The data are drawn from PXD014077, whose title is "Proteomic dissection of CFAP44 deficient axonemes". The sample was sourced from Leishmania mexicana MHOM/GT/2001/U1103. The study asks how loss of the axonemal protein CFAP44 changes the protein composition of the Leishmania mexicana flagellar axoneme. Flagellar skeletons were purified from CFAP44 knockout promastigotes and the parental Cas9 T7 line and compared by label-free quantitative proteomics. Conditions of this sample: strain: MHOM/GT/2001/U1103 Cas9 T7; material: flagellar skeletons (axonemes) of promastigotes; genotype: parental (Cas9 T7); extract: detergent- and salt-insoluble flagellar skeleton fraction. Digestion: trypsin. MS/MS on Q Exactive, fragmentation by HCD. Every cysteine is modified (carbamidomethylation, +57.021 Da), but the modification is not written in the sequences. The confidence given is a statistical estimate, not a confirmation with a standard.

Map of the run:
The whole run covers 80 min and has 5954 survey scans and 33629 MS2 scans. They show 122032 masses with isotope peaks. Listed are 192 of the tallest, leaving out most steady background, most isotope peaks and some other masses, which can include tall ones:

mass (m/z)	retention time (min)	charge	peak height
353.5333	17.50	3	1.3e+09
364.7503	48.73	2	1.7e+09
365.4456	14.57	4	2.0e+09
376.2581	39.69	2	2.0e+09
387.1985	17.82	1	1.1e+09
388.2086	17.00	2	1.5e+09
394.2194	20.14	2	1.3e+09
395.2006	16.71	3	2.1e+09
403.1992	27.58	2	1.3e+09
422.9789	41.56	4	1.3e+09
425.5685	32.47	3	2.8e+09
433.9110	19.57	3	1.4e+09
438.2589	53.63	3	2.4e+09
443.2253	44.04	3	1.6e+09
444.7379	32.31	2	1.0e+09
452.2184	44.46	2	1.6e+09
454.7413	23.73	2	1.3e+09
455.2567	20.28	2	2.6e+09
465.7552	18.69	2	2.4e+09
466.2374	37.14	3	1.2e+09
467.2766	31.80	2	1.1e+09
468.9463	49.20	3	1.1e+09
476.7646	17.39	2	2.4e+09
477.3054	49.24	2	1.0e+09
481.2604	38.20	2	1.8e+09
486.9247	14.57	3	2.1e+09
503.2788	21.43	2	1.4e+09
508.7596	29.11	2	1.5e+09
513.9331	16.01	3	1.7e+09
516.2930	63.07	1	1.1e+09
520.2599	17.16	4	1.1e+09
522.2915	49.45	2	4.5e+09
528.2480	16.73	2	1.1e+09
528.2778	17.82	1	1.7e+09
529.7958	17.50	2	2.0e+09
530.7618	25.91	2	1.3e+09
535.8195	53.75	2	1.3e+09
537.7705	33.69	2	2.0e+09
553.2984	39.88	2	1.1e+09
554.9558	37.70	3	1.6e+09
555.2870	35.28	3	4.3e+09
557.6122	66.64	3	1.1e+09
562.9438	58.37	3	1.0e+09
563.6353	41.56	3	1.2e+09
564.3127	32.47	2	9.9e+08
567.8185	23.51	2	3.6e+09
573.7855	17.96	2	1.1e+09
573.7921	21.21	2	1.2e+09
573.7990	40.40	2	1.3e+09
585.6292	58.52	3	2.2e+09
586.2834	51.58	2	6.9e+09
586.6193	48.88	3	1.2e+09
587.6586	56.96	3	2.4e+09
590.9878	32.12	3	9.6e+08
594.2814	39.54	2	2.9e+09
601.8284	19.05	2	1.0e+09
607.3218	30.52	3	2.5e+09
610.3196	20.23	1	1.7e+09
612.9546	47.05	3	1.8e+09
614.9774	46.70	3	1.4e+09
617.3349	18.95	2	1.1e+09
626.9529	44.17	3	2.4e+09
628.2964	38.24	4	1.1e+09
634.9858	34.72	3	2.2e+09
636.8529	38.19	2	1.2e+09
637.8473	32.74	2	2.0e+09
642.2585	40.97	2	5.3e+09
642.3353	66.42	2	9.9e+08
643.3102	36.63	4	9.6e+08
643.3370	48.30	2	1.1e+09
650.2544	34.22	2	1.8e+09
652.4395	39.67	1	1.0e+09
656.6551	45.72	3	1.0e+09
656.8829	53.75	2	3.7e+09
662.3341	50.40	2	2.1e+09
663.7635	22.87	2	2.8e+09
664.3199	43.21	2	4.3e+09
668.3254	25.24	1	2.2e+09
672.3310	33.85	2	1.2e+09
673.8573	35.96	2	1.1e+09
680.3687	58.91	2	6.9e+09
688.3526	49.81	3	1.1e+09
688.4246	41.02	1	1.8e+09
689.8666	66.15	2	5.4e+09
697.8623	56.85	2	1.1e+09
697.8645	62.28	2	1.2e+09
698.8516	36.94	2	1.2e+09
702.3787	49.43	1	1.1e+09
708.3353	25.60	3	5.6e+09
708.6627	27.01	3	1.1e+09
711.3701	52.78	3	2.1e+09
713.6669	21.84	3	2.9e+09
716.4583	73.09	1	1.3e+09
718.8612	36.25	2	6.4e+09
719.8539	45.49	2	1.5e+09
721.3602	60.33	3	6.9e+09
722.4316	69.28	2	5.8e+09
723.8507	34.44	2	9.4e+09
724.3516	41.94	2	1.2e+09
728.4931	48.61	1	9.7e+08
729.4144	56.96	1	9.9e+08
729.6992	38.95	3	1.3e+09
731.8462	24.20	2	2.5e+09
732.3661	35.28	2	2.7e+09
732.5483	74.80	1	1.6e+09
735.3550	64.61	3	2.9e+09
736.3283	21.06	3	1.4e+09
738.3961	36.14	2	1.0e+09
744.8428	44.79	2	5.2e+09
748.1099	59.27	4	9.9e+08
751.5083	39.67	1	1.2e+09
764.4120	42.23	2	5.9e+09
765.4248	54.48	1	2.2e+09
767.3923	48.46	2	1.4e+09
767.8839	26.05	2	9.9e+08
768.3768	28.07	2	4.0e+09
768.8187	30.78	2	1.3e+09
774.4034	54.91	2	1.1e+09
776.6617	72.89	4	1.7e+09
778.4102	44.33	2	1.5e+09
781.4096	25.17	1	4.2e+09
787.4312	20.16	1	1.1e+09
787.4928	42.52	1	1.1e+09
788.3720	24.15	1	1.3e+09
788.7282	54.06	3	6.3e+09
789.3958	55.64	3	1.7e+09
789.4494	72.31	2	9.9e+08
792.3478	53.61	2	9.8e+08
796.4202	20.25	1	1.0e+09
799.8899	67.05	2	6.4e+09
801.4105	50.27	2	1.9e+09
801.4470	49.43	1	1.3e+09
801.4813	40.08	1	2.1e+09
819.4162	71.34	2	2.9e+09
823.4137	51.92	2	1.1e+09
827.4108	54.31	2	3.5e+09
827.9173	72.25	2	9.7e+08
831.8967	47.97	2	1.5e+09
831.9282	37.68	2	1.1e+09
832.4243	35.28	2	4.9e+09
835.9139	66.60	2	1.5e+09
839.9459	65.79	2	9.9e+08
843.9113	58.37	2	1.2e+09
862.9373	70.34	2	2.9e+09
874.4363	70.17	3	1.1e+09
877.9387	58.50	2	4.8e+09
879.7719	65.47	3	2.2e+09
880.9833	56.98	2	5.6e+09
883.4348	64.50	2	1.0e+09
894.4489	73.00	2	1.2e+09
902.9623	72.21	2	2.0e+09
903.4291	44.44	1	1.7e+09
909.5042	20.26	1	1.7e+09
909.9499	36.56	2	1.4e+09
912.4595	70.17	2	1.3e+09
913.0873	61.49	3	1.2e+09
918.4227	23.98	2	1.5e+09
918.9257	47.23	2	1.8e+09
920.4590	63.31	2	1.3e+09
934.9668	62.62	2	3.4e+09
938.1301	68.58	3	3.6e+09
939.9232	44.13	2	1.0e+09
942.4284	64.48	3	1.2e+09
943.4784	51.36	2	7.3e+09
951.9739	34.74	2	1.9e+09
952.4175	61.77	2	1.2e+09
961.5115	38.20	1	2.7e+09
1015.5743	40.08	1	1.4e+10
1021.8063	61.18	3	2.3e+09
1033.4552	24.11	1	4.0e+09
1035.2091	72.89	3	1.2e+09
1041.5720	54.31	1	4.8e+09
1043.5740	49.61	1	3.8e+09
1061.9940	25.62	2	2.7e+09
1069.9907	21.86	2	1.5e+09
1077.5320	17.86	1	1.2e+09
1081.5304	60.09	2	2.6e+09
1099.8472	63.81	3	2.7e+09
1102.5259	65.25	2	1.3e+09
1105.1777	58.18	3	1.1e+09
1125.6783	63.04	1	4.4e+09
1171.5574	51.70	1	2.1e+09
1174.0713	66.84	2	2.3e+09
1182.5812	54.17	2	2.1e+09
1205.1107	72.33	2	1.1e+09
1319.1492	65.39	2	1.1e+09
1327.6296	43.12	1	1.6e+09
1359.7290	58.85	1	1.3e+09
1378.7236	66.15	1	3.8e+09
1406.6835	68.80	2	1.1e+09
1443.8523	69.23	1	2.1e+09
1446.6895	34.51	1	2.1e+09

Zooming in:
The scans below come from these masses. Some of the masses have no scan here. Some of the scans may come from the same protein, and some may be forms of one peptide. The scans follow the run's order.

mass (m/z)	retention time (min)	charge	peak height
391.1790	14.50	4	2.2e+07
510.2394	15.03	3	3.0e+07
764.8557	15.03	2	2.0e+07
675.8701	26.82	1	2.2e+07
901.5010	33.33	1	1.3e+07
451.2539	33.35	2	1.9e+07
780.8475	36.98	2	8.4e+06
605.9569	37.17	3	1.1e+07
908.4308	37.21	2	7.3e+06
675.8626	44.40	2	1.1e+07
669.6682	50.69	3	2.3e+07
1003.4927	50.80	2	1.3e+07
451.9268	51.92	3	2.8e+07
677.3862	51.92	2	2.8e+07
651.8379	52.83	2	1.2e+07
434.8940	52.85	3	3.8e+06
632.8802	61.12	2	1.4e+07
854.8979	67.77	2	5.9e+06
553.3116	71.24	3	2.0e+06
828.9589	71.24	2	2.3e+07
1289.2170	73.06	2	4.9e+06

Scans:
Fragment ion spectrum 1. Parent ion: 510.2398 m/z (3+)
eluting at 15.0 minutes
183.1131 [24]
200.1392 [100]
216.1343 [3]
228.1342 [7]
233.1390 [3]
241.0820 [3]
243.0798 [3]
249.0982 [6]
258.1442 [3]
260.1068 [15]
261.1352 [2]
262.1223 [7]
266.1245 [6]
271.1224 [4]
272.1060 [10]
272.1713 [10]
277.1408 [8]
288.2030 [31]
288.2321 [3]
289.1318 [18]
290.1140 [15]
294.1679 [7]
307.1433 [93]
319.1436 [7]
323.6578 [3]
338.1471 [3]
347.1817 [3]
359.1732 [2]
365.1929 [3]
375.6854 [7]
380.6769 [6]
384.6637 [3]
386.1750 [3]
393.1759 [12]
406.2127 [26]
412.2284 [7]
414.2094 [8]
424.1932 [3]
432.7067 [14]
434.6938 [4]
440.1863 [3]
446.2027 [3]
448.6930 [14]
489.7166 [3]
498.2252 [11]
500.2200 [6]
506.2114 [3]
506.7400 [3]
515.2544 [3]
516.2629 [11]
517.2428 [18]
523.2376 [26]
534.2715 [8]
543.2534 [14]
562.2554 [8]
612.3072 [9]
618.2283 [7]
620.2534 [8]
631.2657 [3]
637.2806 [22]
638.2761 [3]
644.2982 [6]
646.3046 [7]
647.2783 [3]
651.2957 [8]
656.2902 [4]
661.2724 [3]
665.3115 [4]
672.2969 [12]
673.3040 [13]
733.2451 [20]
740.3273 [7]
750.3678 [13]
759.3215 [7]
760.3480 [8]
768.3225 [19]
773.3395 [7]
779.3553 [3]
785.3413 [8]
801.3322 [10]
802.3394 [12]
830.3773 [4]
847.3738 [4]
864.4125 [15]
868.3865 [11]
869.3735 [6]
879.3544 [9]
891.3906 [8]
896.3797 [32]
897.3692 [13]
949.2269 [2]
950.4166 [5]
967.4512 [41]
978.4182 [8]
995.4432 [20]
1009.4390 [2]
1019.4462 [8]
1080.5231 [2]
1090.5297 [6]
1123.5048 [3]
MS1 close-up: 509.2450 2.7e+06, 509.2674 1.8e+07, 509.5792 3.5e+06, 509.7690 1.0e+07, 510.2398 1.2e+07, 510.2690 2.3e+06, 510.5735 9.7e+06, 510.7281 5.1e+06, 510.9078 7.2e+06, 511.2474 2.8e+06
Fragment matches:
ion	m/z
y2	307.1433
y3	406.2127
y4	534.2715
y5	665.3115
y6	779.3553
y10++	651.2957
b2	228.1342
b3	365.1929
b6	750.3678
b6++	375.6854
b7	864.4125
b7++	432.7067
b8	995.4432
b8++	498.2252
b9	1123.5048
b9++	562.2554
y2-H2O	289.1318
y2-NH3	290.1140
y4-H2O	516.2629
y4-NH3	517.2428
b3-H2O	347.1817
b7-NH3	847.3738
b7-NH3++	424.1932
b8-NH3	978.4182
b8-NH3++	489.7166
a2	200.1392
a8	967.4512
internal MQV	359.1732
internal RND	386.1750
internal RNDN	500.2200
internal HRND	523.2376
Assignment: NIHRNDNMQVCK
Confidence: 0.99
Other candidates: none in contention
From: Dynein heavy chain (LMXM_28_0610, E9AZM2)
Likely interfering peptide: RQEEEELAEHQK (3+), giving y3 412.2284, b3 414.2094, b4 543.2534, y5 612.3072, b5 672.2969, b6 801.3322

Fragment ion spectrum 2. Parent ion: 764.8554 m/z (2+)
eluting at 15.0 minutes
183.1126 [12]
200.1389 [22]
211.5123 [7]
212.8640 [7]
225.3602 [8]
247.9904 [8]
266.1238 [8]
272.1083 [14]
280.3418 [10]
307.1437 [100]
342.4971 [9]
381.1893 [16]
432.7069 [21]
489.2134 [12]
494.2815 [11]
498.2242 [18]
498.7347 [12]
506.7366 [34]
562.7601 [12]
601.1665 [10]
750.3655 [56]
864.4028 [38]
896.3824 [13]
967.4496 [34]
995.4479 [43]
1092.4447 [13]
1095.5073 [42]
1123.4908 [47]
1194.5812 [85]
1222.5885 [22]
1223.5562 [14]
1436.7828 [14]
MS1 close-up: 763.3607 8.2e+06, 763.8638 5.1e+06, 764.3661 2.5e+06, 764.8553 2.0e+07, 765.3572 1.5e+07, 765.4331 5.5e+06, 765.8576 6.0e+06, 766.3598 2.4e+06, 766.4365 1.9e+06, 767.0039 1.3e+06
The same neutral mass as scan 1, in a different charge state and at about the same time. Recurring here: that scan's b6, b7, b7++, b8, b8++, b9 and y2.
Fragment matches:
ion	m/z
y2	307.1437
b6	750.3655
b7	864.4028
b7++	432.7069
b8	995.4479
b8++	498.2242
b9	1123.4908
b10	1222.5885
b8-H2O++	489.2134
a2	200.1389
a8	967.4496
a9	1095.5073
a10	1194.5812
Assignment: NIHRNDNMQVCK
Confidence: 0.90
Other candidates: none in contention
From: Dynein heavy chain (LMXM_28_0610, E9AZM2)

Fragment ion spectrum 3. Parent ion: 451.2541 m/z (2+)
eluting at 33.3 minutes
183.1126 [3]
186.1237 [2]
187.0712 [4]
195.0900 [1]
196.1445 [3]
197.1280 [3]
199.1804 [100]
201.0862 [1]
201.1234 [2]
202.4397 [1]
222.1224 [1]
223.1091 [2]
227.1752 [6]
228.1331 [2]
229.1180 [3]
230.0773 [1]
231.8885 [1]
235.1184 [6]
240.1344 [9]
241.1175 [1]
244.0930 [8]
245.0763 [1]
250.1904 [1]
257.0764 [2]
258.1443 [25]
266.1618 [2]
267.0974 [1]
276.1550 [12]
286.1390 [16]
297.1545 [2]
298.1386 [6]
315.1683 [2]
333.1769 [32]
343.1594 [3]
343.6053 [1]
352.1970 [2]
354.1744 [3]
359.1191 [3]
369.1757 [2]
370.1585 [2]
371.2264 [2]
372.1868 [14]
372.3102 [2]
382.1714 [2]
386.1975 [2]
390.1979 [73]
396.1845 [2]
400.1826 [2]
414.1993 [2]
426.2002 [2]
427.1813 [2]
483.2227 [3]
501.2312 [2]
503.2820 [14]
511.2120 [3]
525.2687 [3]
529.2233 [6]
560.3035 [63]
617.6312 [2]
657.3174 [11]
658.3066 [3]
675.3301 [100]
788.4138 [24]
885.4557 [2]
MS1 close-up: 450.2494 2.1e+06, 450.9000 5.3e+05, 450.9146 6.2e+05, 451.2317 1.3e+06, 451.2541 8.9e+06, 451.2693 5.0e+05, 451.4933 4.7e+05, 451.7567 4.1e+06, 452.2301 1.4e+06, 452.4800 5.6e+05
Fragment matches:
ion	m/z
y2	276.1550
y3	333.1769
y4	390.1979
y5	503.2820
y6	560.3035
y7	675.3301
y8	788.4138
b2	227.1752
y2-H2O	258.1443
y3-H2O	315.1683
y4-H2O	372.1868
y7-H2O	657.3174
y7-NH3	658.3066
y8-NH3++	386.1975
a2	199.1804
internal GE	187.0712
internal ID-CO	201.1234
internal GLG	228.1331
internal ID	229.1180
internal GGE	244.0930
internal IDG	286.1390
internal DGLG	343.1594
Assignment: LIDGLGGEK
Confidence: 0.99
Other candidates: none in contention
From: Dynein heavy chain (LMXM_28_0610, E9AZM2)

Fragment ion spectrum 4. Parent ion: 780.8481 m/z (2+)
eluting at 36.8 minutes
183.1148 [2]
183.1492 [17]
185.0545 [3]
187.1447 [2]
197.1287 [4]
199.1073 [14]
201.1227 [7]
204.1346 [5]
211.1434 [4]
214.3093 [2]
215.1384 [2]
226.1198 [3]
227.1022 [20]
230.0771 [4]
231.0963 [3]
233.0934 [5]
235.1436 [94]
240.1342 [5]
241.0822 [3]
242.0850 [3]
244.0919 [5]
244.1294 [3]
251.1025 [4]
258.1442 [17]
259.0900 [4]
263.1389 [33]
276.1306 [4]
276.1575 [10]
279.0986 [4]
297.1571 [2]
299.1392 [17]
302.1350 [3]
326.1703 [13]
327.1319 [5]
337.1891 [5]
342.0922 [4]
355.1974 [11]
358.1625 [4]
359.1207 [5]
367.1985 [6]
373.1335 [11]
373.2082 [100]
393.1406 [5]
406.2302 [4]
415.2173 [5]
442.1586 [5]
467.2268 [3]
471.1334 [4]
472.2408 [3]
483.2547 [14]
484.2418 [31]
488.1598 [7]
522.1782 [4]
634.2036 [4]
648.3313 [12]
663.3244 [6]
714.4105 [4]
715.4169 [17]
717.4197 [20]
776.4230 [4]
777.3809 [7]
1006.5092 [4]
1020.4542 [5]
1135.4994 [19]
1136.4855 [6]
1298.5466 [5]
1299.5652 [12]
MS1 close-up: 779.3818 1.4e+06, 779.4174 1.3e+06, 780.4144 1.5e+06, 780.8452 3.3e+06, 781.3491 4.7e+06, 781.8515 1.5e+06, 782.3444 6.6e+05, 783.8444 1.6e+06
Fragment matches:
ion	m/z
y2	276.1575
y3	373.2082
y5	648.3313
y6	777.3809
y8	1020.4542
y9	1135.4994
y10	1298.5466
b2	263.1389
y2-H2O	258.1442
y3-H2O	355.1974
y4-H2O	483.2547
y4-NH3	484.2418
a2	235.1436
internal PE-CO	199.1073
internal QP	226.1198
internal PE	227.1022
internal DN	230.0771
internal EE-CO	231.0963
internal EE-H2O	241.0822
internal NE	244.0919
internal YD-CO	251.1025
internal EE	259.0900
internal YD	279.0986
internal YY-CO	299.1392
internal YY	327.1319
internal DNE	359.1207
internal NEE	373.1335
internal YDN	393.1406
internal YYD	442.1586
internal DNEE	488.1598
Assignment: VYYDNEEFQPEK
Confidence: 0.99
Other candidates: none in contention
From: Dynein heavy chain (LMXM_28_0610, E9AZM2)

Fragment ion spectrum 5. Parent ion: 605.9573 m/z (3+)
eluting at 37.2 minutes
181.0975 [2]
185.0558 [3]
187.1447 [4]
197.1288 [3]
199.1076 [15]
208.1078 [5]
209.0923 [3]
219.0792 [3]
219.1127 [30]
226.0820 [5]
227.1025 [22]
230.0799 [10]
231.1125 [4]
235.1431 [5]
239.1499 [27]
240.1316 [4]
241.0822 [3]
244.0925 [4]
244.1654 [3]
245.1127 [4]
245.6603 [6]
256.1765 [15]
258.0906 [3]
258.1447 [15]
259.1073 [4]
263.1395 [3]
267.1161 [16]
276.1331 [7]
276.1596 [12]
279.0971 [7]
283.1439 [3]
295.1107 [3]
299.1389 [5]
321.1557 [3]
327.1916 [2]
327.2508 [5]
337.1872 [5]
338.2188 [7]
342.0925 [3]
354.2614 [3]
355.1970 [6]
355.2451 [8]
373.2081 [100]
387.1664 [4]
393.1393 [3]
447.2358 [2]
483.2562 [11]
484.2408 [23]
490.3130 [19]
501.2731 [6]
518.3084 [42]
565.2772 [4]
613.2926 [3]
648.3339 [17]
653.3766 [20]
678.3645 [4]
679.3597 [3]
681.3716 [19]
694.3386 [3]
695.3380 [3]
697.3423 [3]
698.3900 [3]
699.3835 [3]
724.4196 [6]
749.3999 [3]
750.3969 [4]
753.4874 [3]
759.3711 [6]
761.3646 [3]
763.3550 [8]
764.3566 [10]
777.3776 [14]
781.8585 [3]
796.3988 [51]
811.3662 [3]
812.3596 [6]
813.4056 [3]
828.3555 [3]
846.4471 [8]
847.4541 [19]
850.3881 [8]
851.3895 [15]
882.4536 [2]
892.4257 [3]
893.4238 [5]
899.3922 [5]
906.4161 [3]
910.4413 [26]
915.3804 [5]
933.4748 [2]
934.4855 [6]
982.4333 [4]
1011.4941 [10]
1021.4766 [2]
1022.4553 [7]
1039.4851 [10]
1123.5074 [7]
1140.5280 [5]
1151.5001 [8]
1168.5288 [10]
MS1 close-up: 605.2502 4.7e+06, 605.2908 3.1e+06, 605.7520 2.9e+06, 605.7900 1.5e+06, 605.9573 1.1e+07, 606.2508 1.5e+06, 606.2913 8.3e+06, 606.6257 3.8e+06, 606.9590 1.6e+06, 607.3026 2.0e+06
Relative to scan 4, the neutral mass is about 255.17 Da heavier. Shared peaks include scan 4's y3, y5 and y6. Shifted by that mass: scan 4's b2 to 518.3084 (b4 here).
Fragment matches:
ion	m/z
y3	373.2081
y5	648.3339
y6	777.3776
y7	906.4161
b2	256.1765
b3	355.2451
b4	518.3084
b5	681.3716
b6	796.3988
b7	910.4413
b8	1039.4851
b9	1168.5288
y2-H2O	258.1447
y3-H2O	355.1970
y4-H2O	483.2562
y4-NH3	484.2408
y6-H2O	759.3711
y13-NH3++	850.3881
b2-NH3	239.1499
b3-NH3	338.2188
b7-H2O	892.4257
b8-H2O	1021.4766
b8-NH3	1022.4553
b9-NH3	1151.5001
a3	327.2508
a4	490.3130
a5	653.3766
a8	1011.4941
a9	1140.5280
internal PE-CO	199.1076
internal PE-H2O	209.0923
internal NE-H2O	226.0820
internal PE	227.1025
internal VY-CO	235.1431
internal NE	244.0925
internal VY	263.1395
internal FQ	276.1331
internal YD	279.0971
internal YDN	393.1393
Assignment: VRVYYDNEEFQPEK
Confidence: 0.99
Other candidates: none in contention
From: Dynein heavy chain (LMXM_28_0610, E9AZM2)

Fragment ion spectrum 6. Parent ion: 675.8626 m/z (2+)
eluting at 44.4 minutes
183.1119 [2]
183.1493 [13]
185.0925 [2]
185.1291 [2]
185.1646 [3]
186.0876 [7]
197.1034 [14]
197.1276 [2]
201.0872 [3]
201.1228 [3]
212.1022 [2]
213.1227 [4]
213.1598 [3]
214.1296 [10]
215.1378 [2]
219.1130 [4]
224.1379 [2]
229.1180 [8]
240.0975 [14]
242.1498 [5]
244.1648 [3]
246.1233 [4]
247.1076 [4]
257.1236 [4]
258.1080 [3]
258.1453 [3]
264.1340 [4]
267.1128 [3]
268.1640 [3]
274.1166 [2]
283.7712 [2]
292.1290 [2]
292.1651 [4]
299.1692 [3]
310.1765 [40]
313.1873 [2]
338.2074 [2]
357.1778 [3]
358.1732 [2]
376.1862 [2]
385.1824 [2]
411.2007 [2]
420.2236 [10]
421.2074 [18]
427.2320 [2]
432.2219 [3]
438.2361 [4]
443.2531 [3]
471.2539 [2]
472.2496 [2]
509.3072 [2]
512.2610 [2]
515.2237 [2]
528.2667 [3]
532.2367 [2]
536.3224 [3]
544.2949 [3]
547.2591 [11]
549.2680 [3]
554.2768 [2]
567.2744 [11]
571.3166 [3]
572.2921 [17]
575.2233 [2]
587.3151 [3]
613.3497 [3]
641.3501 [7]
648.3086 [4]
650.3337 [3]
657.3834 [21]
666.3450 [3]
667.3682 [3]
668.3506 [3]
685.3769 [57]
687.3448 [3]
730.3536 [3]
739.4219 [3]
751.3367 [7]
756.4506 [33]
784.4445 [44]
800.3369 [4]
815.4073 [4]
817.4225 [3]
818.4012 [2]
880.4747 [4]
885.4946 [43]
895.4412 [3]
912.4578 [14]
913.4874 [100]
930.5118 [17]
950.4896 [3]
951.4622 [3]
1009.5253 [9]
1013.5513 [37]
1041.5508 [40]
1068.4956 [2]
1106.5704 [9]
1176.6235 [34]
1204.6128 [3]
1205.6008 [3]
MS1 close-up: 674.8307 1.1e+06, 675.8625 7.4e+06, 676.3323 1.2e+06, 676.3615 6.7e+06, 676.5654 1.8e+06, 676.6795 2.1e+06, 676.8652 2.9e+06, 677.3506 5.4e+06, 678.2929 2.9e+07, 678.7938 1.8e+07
Fragment matches:
ion	m/z
y2	310.1765
y3	438.2361
y4	567.2744
y5	666.3450
y7	880.4747
b2	214.1296
b5	572.2921
b6	685.3769
b7	784.4445
b8	913.4874
b9	1041.5508
b10	1204.6128
y2-H2O	292.1651
y3-H2O	420.2236
y3-NH3	421.2074
y4-H2O	549.2680
y7-NH3++	432.2219
b2-NH3	197.1034
b5-H2O	554.2768
b6-H2O	667.3682
b6-NH3	668.3506
a5	544.2949
a6	657.3834
a7	756.4506
a8	885.4946
a9	1013.5513
internal LV-CO	185.1646
internal TL-H2O	197.1276
internal VE-CO	201.1228
internal LV	213.1598
internal TL	215.1378
internal VE	229.1180
internal EQ-H2O	240.0975
internal EQ	258.1080
internal QY-CO	264.1340
internal QY	292.1290
internal VEQ	357.1778
Assignment: GRWATLVEQYK
Confidence: 0.99
Other candidates: none in contention
From: Dynein heavy chain (LMXM_28_0610, E9AZM2)

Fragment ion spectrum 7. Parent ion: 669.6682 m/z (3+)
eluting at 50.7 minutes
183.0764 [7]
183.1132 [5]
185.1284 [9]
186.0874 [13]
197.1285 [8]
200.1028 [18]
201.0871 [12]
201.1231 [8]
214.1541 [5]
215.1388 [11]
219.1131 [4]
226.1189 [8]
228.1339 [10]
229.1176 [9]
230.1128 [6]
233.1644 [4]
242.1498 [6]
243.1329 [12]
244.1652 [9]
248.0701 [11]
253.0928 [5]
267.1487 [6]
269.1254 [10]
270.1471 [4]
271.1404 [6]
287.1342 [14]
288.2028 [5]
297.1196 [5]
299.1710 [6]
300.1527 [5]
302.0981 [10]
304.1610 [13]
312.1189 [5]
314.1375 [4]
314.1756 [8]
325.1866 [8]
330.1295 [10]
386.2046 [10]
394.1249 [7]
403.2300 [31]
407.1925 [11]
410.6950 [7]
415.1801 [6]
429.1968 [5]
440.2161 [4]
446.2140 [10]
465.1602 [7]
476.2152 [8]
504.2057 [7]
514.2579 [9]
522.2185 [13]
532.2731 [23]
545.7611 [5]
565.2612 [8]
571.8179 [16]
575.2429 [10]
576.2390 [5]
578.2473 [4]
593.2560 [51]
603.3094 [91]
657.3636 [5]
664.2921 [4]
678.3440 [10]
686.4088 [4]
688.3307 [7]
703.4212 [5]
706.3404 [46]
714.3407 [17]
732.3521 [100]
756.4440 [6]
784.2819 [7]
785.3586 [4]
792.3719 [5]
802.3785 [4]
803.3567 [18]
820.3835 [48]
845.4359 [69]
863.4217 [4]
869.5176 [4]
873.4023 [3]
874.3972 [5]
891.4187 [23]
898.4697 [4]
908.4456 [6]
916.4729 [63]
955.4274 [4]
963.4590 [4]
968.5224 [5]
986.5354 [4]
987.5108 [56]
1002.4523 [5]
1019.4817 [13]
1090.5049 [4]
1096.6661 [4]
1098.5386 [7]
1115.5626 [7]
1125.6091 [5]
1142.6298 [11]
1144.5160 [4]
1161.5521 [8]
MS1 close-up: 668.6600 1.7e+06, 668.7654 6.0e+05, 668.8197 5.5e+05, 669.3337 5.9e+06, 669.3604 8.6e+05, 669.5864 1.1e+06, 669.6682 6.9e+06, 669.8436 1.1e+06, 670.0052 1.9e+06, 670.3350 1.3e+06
Fragment matches:
ion	m/z
y2	304.1610
y3	403.2300
y4	532.2731
y5	603.3094
y6	732.3521
y7	845.4359
y8	916.4729
y9	987.5108
y10	1115.5626
b3	407.1925
b4	522.2185
b5	593.2560
b6	706.3404
b7	820.3835
b7++	410.6950
b8	891.4187
b8++	446.2140
b9	1019.4817
b10++	545.7611
b11	1161.5521
b15++	802.3785
y2-NH3	287.1342
y3-NH3	386.2046
y4-H2O	514.2579
y6-H2O	714.3407
y8-H2O	898.4697
y10-NH3	1098.5386
b4-H2O	504.2057
b5-H2O	575.2429
b6-H2O	688.3307
b7-NH3	803.3567
b8-H2O	873.4023
b8-NH3	874.3972
b9-NH3	1002.4523
b11-NH3	1144.5160
a5	565.2612
a6	678.3440
a8	863.4217
internal EA-H2O	183.0764
internal AL	185.1284
internal NA	186.0874
internal AQ	200.1028
internal EA	201.0871
internal EV-CO	201.1231
internal LE-CO	215.1388
internal LN	228.1339
internal EV	229.1176
internal LE	243.1329
internal AQA	271.1404
internal ALN	299.1710
internal DAL	300.1527
internal DDA	302.0981
internal EAE-H2O	312.1189
internal EAE	330.1295
internal YDD	394.1249
internal DDAL	415.1801
internal EAEV	429.1968
internal YDDA	465.1602
Assignment: KYDDALNAQAALEAEVER via the M+1 peak
Confidence: 0.99
Other candidates: none in contention
From: Dynein heavy chain (LMXM_28_0610, E9AZM2)

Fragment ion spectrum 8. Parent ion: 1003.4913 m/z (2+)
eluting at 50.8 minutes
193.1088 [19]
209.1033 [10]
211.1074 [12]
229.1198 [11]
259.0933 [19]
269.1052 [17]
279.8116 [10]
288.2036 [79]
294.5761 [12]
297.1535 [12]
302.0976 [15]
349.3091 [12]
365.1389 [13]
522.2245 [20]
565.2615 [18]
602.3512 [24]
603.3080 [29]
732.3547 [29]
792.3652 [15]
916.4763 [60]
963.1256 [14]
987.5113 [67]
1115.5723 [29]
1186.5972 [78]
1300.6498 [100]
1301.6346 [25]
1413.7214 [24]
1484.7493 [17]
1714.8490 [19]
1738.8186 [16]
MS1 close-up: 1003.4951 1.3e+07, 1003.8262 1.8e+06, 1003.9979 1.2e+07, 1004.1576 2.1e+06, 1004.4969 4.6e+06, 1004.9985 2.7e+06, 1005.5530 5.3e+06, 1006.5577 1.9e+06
Fragment matches:
ion	m/z
y5	603.3080
y6	732.3547
y8	916.4763
y9	987.5113
y10	1115.5723
y11	1186.5972
y12	1300.6498
y13	1413.7214
y14	1484.7493
y16	1714.8490
b4	522.2245
internal EV-H2O	211.1074
internal EV	229.1198
internal DDA	302.0976
Assignment: KYDDALNAQAALEAEVER
Confidence: 0.99
Other candidates: none in contention
From: Dynein heavy chain (LMXM_28_0610, E9AZM2)

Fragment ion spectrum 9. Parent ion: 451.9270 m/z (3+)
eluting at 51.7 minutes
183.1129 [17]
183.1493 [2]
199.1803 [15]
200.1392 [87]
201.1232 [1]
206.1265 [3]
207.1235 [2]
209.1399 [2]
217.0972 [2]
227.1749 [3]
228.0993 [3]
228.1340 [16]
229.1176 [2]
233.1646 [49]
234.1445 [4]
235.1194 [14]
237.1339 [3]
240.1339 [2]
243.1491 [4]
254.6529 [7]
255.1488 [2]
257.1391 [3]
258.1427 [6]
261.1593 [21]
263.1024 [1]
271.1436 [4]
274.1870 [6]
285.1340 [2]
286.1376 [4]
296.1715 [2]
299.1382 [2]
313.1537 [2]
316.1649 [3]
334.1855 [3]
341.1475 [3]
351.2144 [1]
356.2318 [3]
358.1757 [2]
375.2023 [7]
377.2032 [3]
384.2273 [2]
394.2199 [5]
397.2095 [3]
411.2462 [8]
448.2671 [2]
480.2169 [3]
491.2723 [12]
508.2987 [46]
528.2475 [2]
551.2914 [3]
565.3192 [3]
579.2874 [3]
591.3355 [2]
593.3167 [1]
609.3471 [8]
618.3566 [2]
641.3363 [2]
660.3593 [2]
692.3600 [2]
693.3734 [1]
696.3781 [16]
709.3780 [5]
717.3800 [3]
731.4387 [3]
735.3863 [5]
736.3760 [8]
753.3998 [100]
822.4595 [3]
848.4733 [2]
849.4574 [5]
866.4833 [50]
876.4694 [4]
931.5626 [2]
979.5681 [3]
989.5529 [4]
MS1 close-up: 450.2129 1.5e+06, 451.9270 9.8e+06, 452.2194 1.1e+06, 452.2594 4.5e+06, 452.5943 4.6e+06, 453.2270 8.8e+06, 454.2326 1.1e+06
Fragment matches:
ion	m/z
y2	274.1870
y3	411.2462
y3++	206.1265
y4	508.2987
y4++	254.6529
y5	609.3471
y6	696.3781
y7	753.3998
y7++	377.2032
y8	866.4833
y9	979.5681
b2	228.1340
b3	375.2023
y3-NH3	394.2199
y4-NH3	491.2723
y5-H2O	591.3355
y5-H2O++	296.1715
y7-H2O	735.3863
y7-NH3	736.3760
y8-H2O	848.4733
y8-NH3	849.4574
b3-NH3	358.1757
a2	200.1392
internal LI-CO	199.1803
internal PH-CO	207.1235
internal HV-CO	209.1399
internal LI	227.1749
internal IF-CO	233.1646
internal PH	235.1194
internal HV	237.1339
internal IGS-H2O	240.1339
internal IGS	258.1427
internal IF	261.1593
internal STP	286.1376
internal PHV	334.1855
Assignment: NIFLIGSTPHVR
Confidence: 0.99
Other candidates: none in contention
From: Dynein heavy chain (LMXM_28_0610, E9AZM2)

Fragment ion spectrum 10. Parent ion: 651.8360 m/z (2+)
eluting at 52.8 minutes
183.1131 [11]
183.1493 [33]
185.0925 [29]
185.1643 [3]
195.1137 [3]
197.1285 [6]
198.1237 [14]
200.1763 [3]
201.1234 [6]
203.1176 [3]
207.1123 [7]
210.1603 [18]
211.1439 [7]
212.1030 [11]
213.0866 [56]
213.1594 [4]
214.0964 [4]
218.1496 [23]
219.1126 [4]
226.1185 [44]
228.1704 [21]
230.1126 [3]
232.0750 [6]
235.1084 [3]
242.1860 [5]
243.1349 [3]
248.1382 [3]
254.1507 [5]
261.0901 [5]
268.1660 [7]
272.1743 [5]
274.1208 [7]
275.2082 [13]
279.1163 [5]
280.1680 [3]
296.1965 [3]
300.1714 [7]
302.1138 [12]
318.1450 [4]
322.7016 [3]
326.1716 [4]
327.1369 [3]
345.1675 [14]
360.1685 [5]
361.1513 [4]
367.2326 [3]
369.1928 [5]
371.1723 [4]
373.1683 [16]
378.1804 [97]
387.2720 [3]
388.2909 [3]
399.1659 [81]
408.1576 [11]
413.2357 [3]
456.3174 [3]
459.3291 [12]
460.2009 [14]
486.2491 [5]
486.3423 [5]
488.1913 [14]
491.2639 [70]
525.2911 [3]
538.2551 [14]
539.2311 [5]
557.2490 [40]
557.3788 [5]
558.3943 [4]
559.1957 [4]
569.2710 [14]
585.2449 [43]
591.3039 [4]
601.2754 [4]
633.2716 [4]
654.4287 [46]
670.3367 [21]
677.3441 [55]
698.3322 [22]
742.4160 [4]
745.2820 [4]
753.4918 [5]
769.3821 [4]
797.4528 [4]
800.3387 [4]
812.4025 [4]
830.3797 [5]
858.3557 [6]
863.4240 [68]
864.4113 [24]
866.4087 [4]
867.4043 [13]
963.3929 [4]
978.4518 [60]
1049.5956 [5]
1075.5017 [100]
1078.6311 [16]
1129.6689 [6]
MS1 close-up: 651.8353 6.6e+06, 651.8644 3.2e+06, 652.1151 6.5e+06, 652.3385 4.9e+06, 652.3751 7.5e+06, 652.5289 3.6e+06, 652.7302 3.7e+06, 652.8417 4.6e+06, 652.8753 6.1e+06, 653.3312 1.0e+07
Fragment matches:
ion	m/z
y2	218.1496
y3	378.1804
y4	491.2639
y5	677.3441
y6	863.4240
y7	978.4518
y8	1075.5017
y8++	538.2551
b2	228.1704
b6	812.4025
y2-NH3	201.1234
y3-H2O	360.1685
y3-NH3	361.1513
b2-H2O	210.1603
b2-NH3	211.1439
a2	200.1763
internal PDW	399.1659
internal WLC	460.2009
internal WWL	486.2491
internal DWW	488.1913
internal PDWW	585.2449
internal DWWL	601.2754
internal PDWWL	698.3322
internal PDWWLC	858.3557
Assignment: KVPDWWLCAK
Confidence: 0.99
Other candidates: none in contention
From: Dynein heavy chain (LMXM_28_0610, E9AZM2)

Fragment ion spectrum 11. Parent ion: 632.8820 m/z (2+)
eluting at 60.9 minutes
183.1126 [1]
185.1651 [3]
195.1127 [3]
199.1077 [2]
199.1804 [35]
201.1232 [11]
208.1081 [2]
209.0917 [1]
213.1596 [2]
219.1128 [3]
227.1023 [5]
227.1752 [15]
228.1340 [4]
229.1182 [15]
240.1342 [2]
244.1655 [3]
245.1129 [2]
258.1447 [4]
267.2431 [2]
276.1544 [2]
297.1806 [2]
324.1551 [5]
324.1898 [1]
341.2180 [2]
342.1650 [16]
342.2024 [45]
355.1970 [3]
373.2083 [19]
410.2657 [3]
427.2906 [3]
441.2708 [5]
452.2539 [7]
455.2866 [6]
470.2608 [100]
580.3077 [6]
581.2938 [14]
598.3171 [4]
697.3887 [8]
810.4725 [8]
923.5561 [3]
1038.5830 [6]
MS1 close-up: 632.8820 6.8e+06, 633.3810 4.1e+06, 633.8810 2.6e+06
Fragment matches:
ion	m/z
y2	276.1544
y3	373.2083
y4	470.2608
y5	598.3171
y6	697.3887
y7	810.4725
y8	923.5561
y9	1038.5830
b2	227.1752
b3	342.2024
b4	455.2866
y2-H2O	258.1447
y3-H2O	355.1970
y4-H2O	452.2539
y5-H2O	580.3077
y5-NH3	581.2938
b3-H2O	324.1898
a2	199.1804
a4	427.2906
internal LV-CO	185.1651
internal PP	195.1127
internal PE-CO	199.1077
internal LD-CO	201.1232
internal PE-H2O	209.0917
internal LV	213.1596
internal PE	227.1023
internal VQ	228.1340
internal LD	229.1182
internal PPE	324.1551
internal LVQ	341.2180
internal DLLV	441.2708
Assignment: LLDLLVQPPEK
Confidence: 0.99
Other candidates: none in contention
From: Dynein heavy chain (LMXM_28_0610, E9AZM2)

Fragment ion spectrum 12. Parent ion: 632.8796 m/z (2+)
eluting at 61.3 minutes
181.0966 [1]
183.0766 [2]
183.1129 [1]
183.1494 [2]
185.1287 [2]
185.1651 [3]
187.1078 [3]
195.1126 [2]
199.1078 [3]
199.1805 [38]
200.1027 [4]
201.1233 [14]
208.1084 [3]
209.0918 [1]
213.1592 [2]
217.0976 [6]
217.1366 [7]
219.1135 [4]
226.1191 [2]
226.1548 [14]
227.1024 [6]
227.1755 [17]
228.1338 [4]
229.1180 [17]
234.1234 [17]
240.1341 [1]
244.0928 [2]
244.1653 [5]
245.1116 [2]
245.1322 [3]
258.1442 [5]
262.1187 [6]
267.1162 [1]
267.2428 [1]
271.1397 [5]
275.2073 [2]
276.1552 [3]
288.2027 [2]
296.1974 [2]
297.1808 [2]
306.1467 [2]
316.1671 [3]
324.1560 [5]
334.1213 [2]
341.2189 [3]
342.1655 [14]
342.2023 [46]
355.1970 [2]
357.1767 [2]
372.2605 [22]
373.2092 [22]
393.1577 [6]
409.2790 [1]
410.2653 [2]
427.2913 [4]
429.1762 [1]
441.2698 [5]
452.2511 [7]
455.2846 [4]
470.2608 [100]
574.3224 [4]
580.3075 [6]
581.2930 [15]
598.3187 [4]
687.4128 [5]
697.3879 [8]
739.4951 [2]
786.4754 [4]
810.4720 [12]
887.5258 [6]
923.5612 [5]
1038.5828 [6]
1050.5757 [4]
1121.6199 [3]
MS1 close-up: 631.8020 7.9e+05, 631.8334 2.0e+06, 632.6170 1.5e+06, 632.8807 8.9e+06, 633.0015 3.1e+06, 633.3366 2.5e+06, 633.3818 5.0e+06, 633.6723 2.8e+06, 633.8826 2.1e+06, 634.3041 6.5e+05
The same precursor as scan 11 and at about the same time. Shared peaks include that scan's y2, y3, y4, y5, y6, y7, y8 and y9.
Fragment matches:
ion	m/z
y2	276.1552
y3	373.2092
y4	470.2608
y5	598.3187
y6	697.3879
y7	810.4720
y8	923.5612
y9	1038.5828
b2	227.1755
b3	342.2023
b4	455.2846
y2-H2O	258.1442
y3-H2O	355.1970
y4-H2O	452.2511
y5-H2O	580.3075
y5-NH3	581.2930
a2	199.1805
a4	427.2913
internal LV-CO	185.1651
internal PP	195.1126
internal PE-CO	199.1078
internal LD-CO	201.1233
internal PE-H2O	209.0918
internal LV	213.1592
internal QP	226.1191
internal PE	227.1024
internal VQ	228.1338
internal LD	229.1180
internal PPE-H2O	306.1467
internal PPE	324.1560
internal LVQ	341.2189
internal DLLV	441.2698
Assignment: LLDLLVQPPEK
Confidence: 0.99
Other candidates: none in contention
From: Dynein heavy chain (LMXM_28_0610, E9AZM2)
Likely interfering peptide: NFMIAAQAYTVLSDPKK (3+), giving b2 262.1187, y2 275.2073, y3 372.2605, b3 393.1577, y5 574.3224, y7 786.4754, y8 887.5258, y9 1050.5757, y10 1121.6199

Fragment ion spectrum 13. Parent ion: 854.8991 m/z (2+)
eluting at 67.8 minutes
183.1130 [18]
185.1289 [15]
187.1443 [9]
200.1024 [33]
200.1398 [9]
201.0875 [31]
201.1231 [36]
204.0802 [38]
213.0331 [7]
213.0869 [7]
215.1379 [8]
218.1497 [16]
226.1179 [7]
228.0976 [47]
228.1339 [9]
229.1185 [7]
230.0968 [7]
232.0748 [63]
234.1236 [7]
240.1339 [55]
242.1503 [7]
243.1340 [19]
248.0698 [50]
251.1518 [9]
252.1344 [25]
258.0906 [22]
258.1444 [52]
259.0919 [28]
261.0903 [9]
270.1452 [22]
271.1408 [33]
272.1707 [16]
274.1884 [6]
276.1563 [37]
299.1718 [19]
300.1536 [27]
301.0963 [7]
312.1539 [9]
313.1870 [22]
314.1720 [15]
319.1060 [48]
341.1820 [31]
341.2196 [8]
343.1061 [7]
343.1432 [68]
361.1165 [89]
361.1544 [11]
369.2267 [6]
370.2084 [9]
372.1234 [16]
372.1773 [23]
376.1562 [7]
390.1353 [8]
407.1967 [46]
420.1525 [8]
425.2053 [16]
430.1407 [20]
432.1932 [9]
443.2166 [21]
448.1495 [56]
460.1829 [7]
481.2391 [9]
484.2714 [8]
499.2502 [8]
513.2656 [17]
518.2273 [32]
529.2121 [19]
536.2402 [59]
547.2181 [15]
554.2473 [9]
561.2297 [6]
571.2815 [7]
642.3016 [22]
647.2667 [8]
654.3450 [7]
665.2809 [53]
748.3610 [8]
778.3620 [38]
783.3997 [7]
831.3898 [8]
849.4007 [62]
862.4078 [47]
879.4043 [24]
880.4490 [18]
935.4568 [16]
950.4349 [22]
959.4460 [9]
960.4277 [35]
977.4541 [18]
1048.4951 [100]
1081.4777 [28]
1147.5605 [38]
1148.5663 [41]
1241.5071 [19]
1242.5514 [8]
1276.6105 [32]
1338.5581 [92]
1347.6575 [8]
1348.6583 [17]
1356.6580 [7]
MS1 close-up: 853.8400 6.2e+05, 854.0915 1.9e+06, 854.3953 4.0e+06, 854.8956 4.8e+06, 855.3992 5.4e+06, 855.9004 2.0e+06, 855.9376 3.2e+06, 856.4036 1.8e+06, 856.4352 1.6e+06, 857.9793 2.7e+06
Fragment matches:
ion	m/z
y2	274.1884
y5	748.3610
y6	879.4043
y7	950.4349
y8	1081.4777
y9	1241.5071
y10	1338.5581
b3	258.1444
b3-H2O	240.1339
Assignment: AVSLPCMAMCQWVR
Confidence: 0.90
Other candidates: none in contention
From: Dynein heavy chain (LMXM_28_0610, E9AZM2)
Likely interfering peptide: ISCAEVAQALEEMEK (2+), giving b2 201.1231, y2 276.1563, b3 361.1544, y3 407.1967, b4 432.1932, y4 536.2402, y5 665.2809, y6 778.3620, y7 849.4007, y9 1048.4951, y11 1276.6105, y12 1347.6575

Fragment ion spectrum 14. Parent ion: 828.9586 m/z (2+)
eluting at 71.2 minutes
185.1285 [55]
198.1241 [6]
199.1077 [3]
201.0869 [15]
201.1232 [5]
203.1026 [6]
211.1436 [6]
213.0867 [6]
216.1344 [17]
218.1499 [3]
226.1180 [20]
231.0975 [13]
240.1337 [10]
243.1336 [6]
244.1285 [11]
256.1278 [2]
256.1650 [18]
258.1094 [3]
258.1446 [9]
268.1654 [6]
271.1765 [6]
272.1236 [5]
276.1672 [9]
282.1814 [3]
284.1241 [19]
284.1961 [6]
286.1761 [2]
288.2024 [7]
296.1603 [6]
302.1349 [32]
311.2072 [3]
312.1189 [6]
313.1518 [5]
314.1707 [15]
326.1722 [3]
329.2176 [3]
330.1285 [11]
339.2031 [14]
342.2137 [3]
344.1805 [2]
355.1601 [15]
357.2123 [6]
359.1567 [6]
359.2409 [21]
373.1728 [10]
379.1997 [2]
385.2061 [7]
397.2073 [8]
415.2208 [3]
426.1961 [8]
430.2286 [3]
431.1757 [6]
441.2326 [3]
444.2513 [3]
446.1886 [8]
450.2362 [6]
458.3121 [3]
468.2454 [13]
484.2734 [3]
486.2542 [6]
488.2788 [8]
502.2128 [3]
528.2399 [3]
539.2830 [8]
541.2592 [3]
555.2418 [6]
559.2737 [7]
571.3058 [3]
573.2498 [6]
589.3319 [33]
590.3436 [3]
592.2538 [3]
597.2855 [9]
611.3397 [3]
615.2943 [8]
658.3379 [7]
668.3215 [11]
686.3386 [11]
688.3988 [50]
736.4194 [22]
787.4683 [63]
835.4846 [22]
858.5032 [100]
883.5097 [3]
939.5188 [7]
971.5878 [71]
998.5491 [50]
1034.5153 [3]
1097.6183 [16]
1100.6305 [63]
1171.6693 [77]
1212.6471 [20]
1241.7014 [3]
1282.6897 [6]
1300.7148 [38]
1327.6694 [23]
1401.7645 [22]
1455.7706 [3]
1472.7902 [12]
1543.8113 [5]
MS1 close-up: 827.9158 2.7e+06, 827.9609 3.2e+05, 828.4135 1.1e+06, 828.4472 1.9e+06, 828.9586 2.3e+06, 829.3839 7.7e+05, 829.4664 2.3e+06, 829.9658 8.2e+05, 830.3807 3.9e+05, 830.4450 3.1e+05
Fragment matches:
ion	m/z
y2	288.2024
y3	359.2409
y4	488.2788
y5	589.3319
y6	688.3988
y7	787.4683
y8	858.5032
y9	971.5878
y10	1100.6305
y11	1171.6693
y12	1300.7148
y13	1401.7645
y14	1472.7902
y15	1543.8113
b2	185.1285
b3	256.1650
b4	357.2123
b5	486.2542
b7	686.3386
y2-NH3	271.1765
y3-NH3	342.2137
y12-H2O	1282.6897
y14-NH3	1455.7706
b4-H2O	339.2031
b5-H2O	468.2454
b6-H2O	539.2830
b7-H2O	668.3215
a4	329.2176
a7	658.3379
internal EA	201.0869
internal VT	201.1232
internal TE-CO	203.1026
internal TE-H2O	213.0867
internal AAT-H2O	226.1180
internal TE	231.0975
internal EL	243.1336
internal AAT	244.1285
internal ATE-H2O	284.1241
internal LAV	284.1961
internal AEL-H2O	296.1603
internal ATE	302.1349
internal EAE-H2O	312.1189
internal AEL	314.1707
internal EAE	330.1285
internal AATE	373.1728
internal AELA	385.2061
internal TEAL	415.2208
internal TEAE	431.1757
Assignment: LAATEAELAVVTEALR
Confidence: 0.99
Other candidates: none in contention
From: Dynein heavy chain (LMXM_28_0610, E9AZM2)

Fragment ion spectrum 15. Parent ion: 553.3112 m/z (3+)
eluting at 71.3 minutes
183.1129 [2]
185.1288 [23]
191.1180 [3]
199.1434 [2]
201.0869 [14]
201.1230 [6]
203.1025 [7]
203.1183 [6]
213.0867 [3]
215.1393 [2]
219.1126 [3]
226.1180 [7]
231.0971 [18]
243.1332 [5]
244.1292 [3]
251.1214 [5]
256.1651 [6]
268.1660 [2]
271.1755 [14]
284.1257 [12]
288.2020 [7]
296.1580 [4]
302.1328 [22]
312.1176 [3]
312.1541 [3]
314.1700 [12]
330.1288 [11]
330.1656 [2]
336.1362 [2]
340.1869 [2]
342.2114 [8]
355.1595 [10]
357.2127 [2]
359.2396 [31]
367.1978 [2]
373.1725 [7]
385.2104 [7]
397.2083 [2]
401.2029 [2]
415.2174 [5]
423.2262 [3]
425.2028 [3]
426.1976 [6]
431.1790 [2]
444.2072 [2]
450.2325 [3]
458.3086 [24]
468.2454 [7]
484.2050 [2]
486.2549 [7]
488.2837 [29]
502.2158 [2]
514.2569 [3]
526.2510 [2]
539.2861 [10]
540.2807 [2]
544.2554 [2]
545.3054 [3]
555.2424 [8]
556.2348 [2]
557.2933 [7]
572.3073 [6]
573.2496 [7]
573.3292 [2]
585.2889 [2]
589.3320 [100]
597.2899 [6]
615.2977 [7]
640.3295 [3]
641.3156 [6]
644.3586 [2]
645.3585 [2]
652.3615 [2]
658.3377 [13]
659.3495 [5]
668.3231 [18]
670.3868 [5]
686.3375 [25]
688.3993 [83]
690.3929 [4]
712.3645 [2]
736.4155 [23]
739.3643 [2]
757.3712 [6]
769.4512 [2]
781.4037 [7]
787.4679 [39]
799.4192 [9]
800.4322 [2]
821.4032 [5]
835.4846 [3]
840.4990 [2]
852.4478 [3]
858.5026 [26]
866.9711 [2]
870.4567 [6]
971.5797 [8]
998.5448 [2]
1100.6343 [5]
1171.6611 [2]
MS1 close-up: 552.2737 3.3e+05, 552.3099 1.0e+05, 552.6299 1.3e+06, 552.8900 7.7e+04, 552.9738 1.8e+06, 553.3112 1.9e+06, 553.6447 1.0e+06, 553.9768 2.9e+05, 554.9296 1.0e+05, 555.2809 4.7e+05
Fragment matches:
ion	m/z
y2	288.2020
y3	359.2396
y4	488.2837
y5	589.3320
y6	688.3993
y7	787.4679
y8	858.5026
y9	971.5797
y10	1100.6343
y11	1171.6611
b2	185.1288
b3	256.1651
b4	357.2127
b5	486.2549
b6	557.2933
b7	686.3375
b8	799.4192
b9	870.4567
y2-NH3	271.1755
y3-NH3	342.2114
y5-NH3	572.3073
y6-H2O	670.3868
y7-H2O	769.4512
y8-H2O	840.4990
b5-H2O	468.2454
b6-H2O	539.2861
b7-H2O	668.3231
b8-H2O	781.4037
b9-H2O	852.4478
a7	658.3377
internal VT-H2O	183.1129
internal VV	199.1434
internal EA	201.0869
internal VT	201.1230
internal TE-CO	203.1025
internal TE-H2O	213.0867
internal EL-CO	215.1393
internal AAT-H2O	226.1180
internal TE	231.0971
internal EL	243.1332
internal AAT	244.1292
internal ATE-H2O	284.1257
internal AEL-H2O	296.1580
internal ATE	302.1328
internal EAE-H2O	312.1176
internal VTE-H2O	312.1541
internal AEL	314.1700
internal EAE	330.1288
internal VTE	330.1656
internal AATE	373.1725
internal AELA	385.2104
internal VTEA	401.2029
internal TEAL	415.2174
internal TEAE	431.1790
Assignment: LAATEAELAVVTEALR via the M+1 peak
Confidence: 0.99
Other candidates: none in contention
From: Dynein heavy chain (LMXM_28_0610, E9AZM2)

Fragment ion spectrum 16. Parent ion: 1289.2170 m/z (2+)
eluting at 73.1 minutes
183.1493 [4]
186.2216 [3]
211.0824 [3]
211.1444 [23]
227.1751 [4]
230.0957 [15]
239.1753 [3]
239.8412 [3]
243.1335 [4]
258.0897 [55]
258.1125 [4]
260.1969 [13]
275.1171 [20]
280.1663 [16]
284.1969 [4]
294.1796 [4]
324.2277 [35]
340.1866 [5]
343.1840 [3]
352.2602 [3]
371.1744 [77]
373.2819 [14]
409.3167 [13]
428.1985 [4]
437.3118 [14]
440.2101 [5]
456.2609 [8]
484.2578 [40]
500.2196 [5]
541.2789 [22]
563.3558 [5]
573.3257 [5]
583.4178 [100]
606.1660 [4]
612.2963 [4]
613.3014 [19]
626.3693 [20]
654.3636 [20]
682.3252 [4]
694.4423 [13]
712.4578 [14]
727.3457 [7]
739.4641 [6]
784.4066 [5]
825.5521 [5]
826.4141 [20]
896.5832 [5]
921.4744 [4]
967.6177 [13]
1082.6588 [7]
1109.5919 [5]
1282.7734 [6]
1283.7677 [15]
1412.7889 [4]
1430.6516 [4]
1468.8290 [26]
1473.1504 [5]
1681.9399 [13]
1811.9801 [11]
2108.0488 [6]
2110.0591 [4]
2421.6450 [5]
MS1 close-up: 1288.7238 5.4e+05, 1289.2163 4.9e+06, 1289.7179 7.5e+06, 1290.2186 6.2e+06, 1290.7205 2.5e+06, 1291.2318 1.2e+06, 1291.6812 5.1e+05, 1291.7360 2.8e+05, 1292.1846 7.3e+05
Fragment matches:
ion	m/z
y2	260.1969
y3	373.2819
y5	583.4178
y6	712.4578
y7	825.5521
y8	896.5832
y9	967.6177
y10	1082.6588
y12	1282.7734
y14	1468.8290
y16	1681.9399
b3	284.1969
b5	541.2789
b6	654.3636
b10	1109.5919
y6-H2O	694.4423
a6	626.3693
internal PLL	324.2277
internal LEP	340.1866
internal LPC	371.1744
internal GLPC	428.1985
internal PLLL	437.3118
internal LPCL	484.2578
internal PCLIE	613.3014
internal PCLIEN	727.3457
Assignment: LGLPCLIENVGESIDAALEPLLLK
Confidence: 0.99
Other candidates: none in contention
From: Dynein heavy chain (LMXM_28_0610, E9AZM2)

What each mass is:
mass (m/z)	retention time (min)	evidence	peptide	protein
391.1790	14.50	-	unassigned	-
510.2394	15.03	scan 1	NIHRNDNMQVCK	Dynein heavy chain (E9AZM2)
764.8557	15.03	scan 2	NIHRNDNMQVCK	Dynein heavy chain (E9AZM2)
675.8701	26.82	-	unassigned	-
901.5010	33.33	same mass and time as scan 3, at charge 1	LIDGLGGEK	Dynein heavy chain (E9AZM2)
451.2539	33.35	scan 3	LIDGLGGEK	Dynein heavy chain (E9AZM2)
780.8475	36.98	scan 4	VYYDNEEFQPEK	Dynein heavy chain (E9AZM2)
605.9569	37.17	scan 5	VRVYYDNEEFQPEK	Dynein heavy chain (E9AZM2)
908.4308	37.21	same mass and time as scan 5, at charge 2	VRVYYDNEEFQPEK	Dynein heavy chain (E9AZM2)
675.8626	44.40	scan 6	GRWATLVEQYK	Dynein heavy chain (E9AZM2)
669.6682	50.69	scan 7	KYDDALNAQAALEAEVER via the M+1 peak	Dynein heavy chain (E9AZM2)
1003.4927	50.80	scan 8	KYDDALNAQAALEAEVER	Dynein heavy chain (E9AZM2)
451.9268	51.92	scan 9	NIFLIGSTPHVR	Dynein heavy chain (E9AZM2)
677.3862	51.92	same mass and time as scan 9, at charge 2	NIFLIGSTPHVR	Dynein heavy chain (E9AZM2)
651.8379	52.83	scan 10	KVPDWWLCAK	Dynein heavy chain (E9AZM2)
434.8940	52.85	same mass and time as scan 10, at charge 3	KVPDWWLCAK	Dynein heavy chain (E9AZM2)
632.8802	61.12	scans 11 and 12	LLDLLVQPPEK	Dynein heavy chain (E9AZM2)
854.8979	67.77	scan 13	AVSLPCMAMCQWVR	Dynein heavy chain (E9AZM2)
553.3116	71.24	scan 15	LAATEAELAVVTEALR via the M+1 peak	Dynein heavy chain (E9AZM2)
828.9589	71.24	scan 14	LAATEAELAVVTEALR	Dynein heavy chain (E9AZM2)
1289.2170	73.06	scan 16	LGLPCLIENVGESIDAALEPLLLK	Dynein heavy chain (E9AZM2)

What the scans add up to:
- Scans 1, 2, 3, 4, 5, 6, 7, 8, 9, 10, 11, 12, 13, 14, 15 and 16: 12 peptides of Dynein heavy chain (LMXM_28_0610, E9AZM2). These scans cover residues 2915-2924, 2933-2943, 2959-2972, 2975-2988, 3007-3022, 3041-3058, 3069-3088, 3193-3204 and 3220-3255 of its 4231 residues.